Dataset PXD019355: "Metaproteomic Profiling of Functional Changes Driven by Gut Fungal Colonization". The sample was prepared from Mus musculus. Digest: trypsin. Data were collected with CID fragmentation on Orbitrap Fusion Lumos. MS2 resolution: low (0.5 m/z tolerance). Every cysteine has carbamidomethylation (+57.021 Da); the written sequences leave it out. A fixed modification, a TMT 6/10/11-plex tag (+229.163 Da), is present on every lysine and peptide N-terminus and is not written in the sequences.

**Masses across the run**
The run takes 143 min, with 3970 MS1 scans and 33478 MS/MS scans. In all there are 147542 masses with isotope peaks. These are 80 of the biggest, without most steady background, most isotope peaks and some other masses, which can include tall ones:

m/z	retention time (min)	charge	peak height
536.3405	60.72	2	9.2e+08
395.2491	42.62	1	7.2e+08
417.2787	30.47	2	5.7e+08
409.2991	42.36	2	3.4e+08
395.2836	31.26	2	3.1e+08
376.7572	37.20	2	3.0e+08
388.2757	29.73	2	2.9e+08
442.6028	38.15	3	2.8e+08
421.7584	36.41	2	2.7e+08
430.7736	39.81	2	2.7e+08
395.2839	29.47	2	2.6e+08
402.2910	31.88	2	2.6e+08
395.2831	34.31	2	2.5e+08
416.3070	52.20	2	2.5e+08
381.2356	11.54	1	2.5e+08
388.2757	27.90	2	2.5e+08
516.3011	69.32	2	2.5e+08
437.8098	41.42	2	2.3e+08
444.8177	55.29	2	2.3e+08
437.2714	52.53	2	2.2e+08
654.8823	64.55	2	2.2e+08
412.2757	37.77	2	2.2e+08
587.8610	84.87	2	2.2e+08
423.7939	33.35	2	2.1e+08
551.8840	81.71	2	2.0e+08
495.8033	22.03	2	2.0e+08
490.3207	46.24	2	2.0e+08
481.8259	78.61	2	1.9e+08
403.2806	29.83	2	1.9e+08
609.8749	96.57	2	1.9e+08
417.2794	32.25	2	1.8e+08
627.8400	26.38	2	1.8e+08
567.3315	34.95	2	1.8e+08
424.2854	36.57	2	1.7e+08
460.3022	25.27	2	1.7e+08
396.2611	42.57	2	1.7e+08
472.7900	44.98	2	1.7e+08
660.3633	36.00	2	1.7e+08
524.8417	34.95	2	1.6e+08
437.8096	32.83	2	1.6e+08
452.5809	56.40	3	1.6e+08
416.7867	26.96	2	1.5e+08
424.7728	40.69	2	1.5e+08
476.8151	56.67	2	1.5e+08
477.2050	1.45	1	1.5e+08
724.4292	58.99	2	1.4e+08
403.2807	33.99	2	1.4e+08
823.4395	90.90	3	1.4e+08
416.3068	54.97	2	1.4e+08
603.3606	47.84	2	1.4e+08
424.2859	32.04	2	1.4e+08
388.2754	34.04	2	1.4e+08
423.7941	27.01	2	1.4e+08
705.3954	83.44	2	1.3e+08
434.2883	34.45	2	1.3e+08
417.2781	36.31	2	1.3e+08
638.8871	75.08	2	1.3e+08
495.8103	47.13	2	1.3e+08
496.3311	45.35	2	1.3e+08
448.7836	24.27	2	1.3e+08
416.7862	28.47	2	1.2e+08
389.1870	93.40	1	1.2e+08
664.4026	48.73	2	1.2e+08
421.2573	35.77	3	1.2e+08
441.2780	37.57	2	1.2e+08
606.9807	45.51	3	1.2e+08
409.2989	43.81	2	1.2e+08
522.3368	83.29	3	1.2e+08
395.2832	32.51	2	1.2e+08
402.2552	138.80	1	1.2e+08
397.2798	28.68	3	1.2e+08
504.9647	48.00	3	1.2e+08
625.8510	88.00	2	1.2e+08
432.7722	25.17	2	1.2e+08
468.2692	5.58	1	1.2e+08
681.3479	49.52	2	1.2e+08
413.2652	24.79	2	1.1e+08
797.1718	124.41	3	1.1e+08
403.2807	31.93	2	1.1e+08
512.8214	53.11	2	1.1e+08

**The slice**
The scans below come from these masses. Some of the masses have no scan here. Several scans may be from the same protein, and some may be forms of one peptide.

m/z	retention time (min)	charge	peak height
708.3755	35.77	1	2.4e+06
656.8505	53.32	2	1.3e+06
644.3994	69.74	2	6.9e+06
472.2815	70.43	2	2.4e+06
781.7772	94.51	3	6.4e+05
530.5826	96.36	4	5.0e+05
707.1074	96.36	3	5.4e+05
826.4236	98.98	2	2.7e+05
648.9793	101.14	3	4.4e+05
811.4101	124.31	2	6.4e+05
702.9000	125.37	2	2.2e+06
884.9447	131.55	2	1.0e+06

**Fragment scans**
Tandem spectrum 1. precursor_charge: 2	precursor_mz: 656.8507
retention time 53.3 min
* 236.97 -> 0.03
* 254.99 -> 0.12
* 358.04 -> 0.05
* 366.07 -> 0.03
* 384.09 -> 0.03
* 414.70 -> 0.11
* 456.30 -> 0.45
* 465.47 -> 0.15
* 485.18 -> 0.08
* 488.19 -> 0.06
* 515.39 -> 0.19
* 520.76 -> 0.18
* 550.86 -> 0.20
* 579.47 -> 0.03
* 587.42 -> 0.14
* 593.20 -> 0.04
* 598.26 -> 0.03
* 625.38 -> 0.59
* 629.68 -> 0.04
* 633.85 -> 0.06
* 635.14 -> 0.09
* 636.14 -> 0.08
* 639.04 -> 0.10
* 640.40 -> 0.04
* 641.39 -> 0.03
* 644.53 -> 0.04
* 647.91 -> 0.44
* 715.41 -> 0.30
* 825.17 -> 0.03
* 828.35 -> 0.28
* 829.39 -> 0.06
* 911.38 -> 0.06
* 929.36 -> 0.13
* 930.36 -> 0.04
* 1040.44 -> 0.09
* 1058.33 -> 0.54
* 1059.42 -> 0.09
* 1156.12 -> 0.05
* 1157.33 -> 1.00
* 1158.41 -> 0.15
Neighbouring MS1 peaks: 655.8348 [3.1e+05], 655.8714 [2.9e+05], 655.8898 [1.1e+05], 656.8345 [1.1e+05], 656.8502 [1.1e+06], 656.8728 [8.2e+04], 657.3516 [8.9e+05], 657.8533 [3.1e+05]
Labelled peaks:
m/z 254.99: y2
m/z 384.09: y3
m/z 485.18: y4
m/z 598.26: y5
m/z 825.17: y7
m/z 488.19: b2
m/z 587.42: b3
m/z 715.41: b4
m/z 828.35: b5
m/z 929.36: b6
m/z 1058.33: b7
m/z 1157.33: b8
m/z 236.97: y2-H2O
m/z 366.07: y3-H2O
m/z 911.38: b6-H2O
m/z 1040.44: b7-H2O
m/z 647.91: prec-H2O^2
m/z 829.39: b5+i
m/z 930.36: b6+i
m/z 1059.42: b7+i
m/z 1158.41: b8+i
Peptide: EEVQITEVH
Certainty: confident, 99%
Protein: Gasdermin-D (Gsdmd, Q9D8T2)

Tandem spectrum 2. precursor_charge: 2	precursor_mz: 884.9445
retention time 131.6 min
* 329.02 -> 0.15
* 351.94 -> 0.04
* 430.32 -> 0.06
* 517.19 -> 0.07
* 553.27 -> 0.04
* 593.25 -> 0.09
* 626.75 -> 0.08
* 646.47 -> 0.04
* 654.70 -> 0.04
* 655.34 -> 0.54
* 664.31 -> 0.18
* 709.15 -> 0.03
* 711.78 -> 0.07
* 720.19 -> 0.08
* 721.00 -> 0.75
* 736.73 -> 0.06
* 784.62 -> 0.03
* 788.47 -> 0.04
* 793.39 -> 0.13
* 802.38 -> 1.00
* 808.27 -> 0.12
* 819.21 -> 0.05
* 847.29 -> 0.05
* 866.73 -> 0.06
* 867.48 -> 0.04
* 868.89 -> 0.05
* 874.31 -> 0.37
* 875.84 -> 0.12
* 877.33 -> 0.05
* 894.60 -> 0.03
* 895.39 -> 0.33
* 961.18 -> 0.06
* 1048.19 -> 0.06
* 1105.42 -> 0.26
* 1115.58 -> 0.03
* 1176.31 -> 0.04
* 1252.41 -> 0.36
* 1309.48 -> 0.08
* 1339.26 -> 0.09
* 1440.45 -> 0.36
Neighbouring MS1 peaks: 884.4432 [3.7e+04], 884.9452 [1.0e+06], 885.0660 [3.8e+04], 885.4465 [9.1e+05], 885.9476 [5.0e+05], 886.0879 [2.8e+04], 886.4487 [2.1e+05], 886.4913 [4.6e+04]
Labelled peaks:
m/z 329.02: y2
m/z 517.19: y4
m/z 664.31: y5
m/z 874.31: y7
m/z 961.18: y8
m/z 1048.19: y9
m/z 1176.31: y10
m/z 1339.26: y11
m/z 430.32: b2
m/z 593.25: b3
m/z 721.00: b4
m/z 808.27: b5
m/z 895.39: b6
m/z 1105.42: b8
m/z 1252.41: b9
m/z 1309.48: b10
m/z 1440.45: b11
m/z 877.33: b6-H2O
m/z 875.84: prec-H2O^2
Peptide: SIYQSSPLFGMYF
Certainty: confident, 99%
Protein: Mitochondrial amidoxime reducing component 2 (Mtarc2, Q922Q1)

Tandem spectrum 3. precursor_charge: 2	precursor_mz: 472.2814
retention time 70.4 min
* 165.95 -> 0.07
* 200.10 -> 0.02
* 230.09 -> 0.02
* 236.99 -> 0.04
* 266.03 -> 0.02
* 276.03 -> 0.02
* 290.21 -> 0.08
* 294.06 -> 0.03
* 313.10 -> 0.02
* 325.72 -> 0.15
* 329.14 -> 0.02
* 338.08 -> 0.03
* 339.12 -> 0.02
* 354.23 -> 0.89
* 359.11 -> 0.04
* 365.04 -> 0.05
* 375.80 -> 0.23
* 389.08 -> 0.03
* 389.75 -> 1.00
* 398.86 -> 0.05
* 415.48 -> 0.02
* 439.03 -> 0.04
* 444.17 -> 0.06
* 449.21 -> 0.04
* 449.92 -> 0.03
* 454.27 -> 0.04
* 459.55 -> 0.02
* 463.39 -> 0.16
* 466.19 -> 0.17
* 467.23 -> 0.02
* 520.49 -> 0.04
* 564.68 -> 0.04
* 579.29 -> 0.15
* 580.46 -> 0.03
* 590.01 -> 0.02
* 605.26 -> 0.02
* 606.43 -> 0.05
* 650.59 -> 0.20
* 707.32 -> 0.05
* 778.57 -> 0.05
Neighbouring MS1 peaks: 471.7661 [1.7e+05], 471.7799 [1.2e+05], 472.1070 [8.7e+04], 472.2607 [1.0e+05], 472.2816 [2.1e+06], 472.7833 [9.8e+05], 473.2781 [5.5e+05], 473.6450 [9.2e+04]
Labelled peaks:
m/z 165.95: y1
m/z 236.99: y2
m/z 294.06: y3
m/z 365.04: y4
m/z 329.14: b1
m/z 466.19: b2
m/z 579.29: b3
m/z 325.72: b4^2
m/z 707.32: b5
m/z 354.23: b5^2
m/z 389.75: b6^2
m/z 276.03: y3-H2O
m/z 463.39: prec-H2O^2
m/z 467.23: b2+i
m/z 580.46: b3+i
Peptide: VHIAGAF
Certainty: confident, 99%
Protein: Cytochrome c oxidase subunit 6C (Cox6c, Q9CPQ1)

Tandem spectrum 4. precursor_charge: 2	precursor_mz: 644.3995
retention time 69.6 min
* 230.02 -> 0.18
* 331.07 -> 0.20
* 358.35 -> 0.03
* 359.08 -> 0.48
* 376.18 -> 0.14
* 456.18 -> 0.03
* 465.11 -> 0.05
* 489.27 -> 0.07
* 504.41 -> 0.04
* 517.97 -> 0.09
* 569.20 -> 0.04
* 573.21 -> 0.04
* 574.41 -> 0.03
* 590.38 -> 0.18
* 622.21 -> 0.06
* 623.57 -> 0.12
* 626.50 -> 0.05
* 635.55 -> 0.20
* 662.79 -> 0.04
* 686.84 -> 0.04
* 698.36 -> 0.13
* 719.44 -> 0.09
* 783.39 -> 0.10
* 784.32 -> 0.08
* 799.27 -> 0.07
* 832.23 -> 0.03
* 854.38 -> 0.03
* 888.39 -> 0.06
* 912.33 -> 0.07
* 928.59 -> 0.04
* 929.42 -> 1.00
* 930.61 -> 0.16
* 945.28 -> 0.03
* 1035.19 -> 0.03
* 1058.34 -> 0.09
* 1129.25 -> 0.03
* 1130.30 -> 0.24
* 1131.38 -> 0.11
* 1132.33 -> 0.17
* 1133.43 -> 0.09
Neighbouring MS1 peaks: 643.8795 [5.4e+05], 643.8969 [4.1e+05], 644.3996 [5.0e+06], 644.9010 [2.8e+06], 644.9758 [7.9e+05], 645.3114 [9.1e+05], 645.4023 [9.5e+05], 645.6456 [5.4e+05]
Labelled peaks:
m/z 376.18: y1
m/z 489.27: y2
m/z 590.38: y3
m/z 719.44: y4
m/z 929.42: y6
m/z 465.11: y6^2
m/z 359.08: b1
m/z 456.18: b2
m/z 569.20: b3
m/z 698.36: b4
m/z 799.27: b5
m/z 573.21: y3-NH3
m/z 331.07: a1
m/z 635.55: prec-H2O^2
m/z 930.61: y6+i
Peptide: EPLETLK
Certainty: confident, 99%
Protein: Mitochondrial amidoxime reducing component 2 (Mtarc2, Q922Q1) (or a close relative)

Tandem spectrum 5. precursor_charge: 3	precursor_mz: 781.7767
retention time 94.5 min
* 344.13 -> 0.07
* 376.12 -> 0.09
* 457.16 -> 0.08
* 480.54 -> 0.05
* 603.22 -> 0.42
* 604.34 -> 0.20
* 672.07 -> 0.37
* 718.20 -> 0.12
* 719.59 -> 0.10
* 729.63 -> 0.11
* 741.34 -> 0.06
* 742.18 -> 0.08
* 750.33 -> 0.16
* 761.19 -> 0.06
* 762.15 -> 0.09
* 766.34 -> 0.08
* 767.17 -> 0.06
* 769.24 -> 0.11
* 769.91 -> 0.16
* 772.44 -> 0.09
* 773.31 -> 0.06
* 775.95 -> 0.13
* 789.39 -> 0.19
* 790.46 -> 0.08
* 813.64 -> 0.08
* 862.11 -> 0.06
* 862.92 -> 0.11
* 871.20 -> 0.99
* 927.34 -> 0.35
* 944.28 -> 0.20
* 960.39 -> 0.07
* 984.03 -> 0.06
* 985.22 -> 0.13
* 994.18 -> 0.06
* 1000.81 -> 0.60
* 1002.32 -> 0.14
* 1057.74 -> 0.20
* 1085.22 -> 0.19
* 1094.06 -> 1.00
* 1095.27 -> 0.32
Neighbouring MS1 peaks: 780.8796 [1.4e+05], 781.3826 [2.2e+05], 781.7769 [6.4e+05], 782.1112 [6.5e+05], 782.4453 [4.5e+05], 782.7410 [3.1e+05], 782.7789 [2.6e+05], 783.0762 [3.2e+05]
Labelled peaks:
m/z 376.12: y1
m/z 603.22: y3
m/z 789.39: y5
m/z 944.28: y14^2
m/z 1000.81: y15^2
m/z 344.13: b1
m/z 457.16: b2
m/z 960.39: b6
m/z 672.07: b9^2
m/z 871.20: b13^2
m/z 927.34: b14^2
m/z 772.44: y5-NH3
m/z 718.20: y4 or b4
m/z 769.24: b11-NH3^2 or b11-H2O^2
m/z 775.95: prec-H2O^3
m/z 790.46: y5+i
Peptide: NLFNNQLLRPDADLNK
Certainty: confident, 99%
Protein: Dipeptidase 1 (Dpep1, P31428)

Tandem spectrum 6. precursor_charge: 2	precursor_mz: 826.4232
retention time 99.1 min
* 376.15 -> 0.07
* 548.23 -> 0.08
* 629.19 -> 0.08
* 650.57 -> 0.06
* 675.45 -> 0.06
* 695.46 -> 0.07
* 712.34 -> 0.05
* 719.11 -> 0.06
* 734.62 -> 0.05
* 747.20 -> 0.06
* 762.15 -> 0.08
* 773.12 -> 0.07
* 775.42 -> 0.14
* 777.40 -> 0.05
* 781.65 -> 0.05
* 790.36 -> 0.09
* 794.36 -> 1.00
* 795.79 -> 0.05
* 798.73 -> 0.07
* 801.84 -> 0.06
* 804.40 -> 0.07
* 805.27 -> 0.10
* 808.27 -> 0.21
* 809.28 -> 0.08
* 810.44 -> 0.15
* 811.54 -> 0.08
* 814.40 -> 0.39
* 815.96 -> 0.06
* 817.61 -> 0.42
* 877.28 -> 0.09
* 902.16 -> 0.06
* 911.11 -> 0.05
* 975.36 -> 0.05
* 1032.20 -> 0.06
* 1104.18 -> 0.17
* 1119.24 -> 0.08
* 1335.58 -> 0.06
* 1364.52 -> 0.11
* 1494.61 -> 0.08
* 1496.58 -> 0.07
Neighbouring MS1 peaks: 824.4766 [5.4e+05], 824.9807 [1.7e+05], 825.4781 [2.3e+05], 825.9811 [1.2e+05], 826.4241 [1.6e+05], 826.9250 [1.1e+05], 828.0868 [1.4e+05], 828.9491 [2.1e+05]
Labelled peaks:
m/z 548.23: y4
m/z 790.36: y6
m/z 877.28: y7
m/z 1335.58: y11
m/z 775.42: b5
m/z 975.36: b7
m/z 1104.18: b8
m/z 1364.52: b10
m/z 773.12: y6-NH3
m/z 376.15: a2
m/z 747.20: a5
m/z 817.61: prec-H2O^2
Peptide: SSELESLEMELR
Certainty: confident, 99%
Protein: Gasdermin-D (Gsdmd, Q9D8T2)

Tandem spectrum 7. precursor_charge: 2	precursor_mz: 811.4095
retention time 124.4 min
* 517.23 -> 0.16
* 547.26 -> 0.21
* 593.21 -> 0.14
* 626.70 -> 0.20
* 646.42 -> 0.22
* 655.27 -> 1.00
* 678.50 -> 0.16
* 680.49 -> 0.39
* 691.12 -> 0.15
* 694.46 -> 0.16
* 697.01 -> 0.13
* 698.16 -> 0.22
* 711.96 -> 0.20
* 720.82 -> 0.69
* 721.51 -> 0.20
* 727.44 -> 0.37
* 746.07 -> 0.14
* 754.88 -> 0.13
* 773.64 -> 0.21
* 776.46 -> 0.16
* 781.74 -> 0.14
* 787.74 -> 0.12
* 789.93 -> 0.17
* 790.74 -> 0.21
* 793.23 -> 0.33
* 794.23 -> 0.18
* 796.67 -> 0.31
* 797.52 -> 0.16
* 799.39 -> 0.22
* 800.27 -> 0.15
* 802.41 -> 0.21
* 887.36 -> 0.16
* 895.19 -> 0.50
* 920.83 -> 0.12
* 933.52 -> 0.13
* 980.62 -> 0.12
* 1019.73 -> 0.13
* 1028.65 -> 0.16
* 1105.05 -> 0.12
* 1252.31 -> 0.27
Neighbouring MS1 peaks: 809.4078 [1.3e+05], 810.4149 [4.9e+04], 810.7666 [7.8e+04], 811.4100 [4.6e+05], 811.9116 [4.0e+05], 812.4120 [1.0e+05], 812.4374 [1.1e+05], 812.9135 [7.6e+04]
Compared with scan 2, this peptide measures about 147.07 Da lighter. Recurring here: scan 2's b3 and b6. Shifted by that mass: scan 2's y5 to 517.23 (y4 here), y7 to 727.44 (y6 here).
Labelled peaks:
m/z 517.23: y4
m/z 727.44: y6
m/z 593.21: b3
m/z 721.51: b4
m/z 895.19: b6
m/z 802.41: prec-H2O^2
Peptide: SIYQSSPLFGMY
Certainty: fairly confident, 85%
Other candidates: another sequence or form (doubtful, 15%)
Protein: Mitochondrial amidoxime reducing component 2 (Mtarc2, Q922Q1)

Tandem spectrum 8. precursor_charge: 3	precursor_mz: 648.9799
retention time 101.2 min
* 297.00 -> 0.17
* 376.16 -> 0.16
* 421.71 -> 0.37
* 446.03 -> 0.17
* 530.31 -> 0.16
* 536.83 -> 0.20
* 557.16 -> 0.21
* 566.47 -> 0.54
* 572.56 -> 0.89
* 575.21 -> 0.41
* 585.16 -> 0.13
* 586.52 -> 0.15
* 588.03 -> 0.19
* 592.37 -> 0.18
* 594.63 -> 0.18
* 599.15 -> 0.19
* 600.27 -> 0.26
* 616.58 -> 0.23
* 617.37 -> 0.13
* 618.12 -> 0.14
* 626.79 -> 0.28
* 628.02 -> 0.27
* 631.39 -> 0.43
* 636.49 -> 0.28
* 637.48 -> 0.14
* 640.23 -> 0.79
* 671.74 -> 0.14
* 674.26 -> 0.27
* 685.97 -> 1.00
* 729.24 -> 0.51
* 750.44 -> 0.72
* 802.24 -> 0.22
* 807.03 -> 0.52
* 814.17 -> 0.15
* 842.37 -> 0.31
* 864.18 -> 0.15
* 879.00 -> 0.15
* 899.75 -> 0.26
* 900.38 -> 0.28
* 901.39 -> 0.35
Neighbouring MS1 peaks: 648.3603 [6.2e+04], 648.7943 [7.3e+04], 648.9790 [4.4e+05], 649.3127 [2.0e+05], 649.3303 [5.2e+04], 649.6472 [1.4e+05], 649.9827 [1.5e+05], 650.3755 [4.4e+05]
Labelled peaks:
m/z 446.03: y4
m/z 575.21: y5
m/z 674.26: y6
m/z 802.24: y7
m/z 557.16: b3
m/z 729.24: b5
m/z 842.37: b6
m/z 536.83: b8^2
m/z 572.56: b9^2
m/z 636.49: b10^2
m/z 685.97: b11^2
m/z 750.44: b12^2
m/z 807.03: b13^2
m/z 900.38: b15^2
m/z 640.23: b4-H2O
Peptide: DPDTAIDDAQVELDAQ
Certainty: fairly confident, 90%
Protein: Annexin A5 (Anxa5, P48036)

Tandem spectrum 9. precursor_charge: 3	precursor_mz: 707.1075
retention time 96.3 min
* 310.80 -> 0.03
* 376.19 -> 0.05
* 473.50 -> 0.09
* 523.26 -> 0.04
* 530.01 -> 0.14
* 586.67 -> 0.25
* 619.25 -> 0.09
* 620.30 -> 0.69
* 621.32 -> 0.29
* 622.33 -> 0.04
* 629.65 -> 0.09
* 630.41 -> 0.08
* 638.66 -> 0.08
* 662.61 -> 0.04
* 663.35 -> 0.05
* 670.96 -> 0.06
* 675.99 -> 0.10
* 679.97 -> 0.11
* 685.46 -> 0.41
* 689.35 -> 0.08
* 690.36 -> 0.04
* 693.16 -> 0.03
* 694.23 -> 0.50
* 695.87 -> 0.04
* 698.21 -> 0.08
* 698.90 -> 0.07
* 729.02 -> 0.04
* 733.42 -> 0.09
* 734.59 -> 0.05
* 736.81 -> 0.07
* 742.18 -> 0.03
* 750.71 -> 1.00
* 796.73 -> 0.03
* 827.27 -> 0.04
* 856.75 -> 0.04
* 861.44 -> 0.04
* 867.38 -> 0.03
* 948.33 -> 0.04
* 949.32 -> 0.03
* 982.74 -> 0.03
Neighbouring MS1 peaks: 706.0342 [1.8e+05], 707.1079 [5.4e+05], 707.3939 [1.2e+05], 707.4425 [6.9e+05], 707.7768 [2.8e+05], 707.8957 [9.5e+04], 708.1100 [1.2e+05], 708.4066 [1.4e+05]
Labelled peaks:
m/z 376.19: y1
m/z 523.26: y2
m/z 620.30: y3
m/z 310.80: y3^2
m/z 733.42: y4
m/z 861.44: y5
m/z 473.50: b4^2
m/z 530.01: b5^2
m/z 586.67: b6^2
m/z 629.65: b7^2
m/z 694.23: b8^2
m/z 750.71: b9^2
m/z 621.32: y3+i
m/z 734.59: y4+i
Peptide: KTQEILSQLPFK
Certainty: confident, 99%
Protein: Glutaredoxin-1 (Glrx, Q9QUH0)

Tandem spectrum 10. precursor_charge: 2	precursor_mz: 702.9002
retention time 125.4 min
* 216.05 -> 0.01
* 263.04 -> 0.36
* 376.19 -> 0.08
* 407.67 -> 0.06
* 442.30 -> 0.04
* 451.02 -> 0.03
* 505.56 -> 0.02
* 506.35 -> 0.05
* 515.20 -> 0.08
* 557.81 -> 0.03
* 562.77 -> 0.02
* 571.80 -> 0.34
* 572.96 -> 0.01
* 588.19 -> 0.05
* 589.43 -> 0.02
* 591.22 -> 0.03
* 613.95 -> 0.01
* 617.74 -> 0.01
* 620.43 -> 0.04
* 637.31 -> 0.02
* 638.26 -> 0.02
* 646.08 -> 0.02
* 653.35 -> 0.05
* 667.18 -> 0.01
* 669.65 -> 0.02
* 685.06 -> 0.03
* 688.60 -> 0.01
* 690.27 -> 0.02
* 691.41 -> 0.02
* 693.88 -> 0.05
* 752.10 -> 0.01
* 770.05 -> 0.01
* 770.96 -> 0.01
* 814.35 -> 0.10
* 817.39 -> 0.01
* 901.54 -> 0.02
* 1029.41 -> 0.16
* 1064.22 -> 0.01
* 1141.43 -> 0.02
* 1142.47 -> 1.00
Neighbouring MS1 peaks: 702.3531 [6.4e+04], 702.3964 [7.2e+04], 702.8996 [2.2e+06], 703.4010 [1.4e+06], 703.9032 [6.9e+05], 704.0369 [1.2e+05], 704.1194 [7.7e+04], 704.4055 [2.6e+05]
Labelled peaks:
m/z 263.04: y2
m/z 376.19: y3
m/z 591.22: y5
m/z 588.19: b3
m/z 814.35: b5
m/z 1029.41: b7
m/z 1142.47: b8
m/z 693.88: prec-H2O^2
Peptide: TQEILSQLPF
Certainty: confident, 99%
Protein: Glutaredoxin-1 (Glrx, Q9QUH0)

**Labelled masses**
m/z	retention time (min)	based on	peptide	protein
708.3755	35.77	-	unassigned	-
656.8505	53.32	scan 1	EEVQITEVH	Gsdmd
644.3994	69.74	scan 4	EPLETLK	Mtarc2 (or a close relative)
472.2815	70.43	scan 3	VHIAGAF	Cox6c
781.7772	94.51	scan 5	NLFNNQLLRPDADLNK	Dpep1
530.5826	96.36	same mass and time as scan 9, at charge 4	KTQEILSQLPFK	Glrx
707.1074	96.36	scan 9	KTQEILSQLPFK	Glrx
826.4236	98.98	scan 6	SSELESLEMELR	Gsdmd
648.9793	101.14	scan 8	DPDTAIDDAQVELDAQ	Anxa5
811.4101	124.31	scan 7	SIYQSSPLFGMY	Mtarc2
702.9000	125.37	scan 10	TQEILSQLPF	Glrx
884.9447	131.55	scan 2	SIYQSSPLFGMYF	Mtarc2

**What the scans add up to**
- Scans 1 and 6: 2 peptides of Gasdermin-D (Gsdmd, Q9D8T2). These scans cover residues 169-177 and 300-311 of its 487 residues.
- Scans 2, 4 and 7: 3 peptides of Mitochondrial amidoxime reducing component 2 (Mtarc2, Q922Q1). These scans cover residues 290-296 and 307-319 of its 338 residues. 1 of the peptides could also come from a close relative.
- Scans 9 and 10: 2 peptides of Glutaredoxin-1 (Glrx, Q9QUH0). These scans cover residues 28-39 of its 107 residues.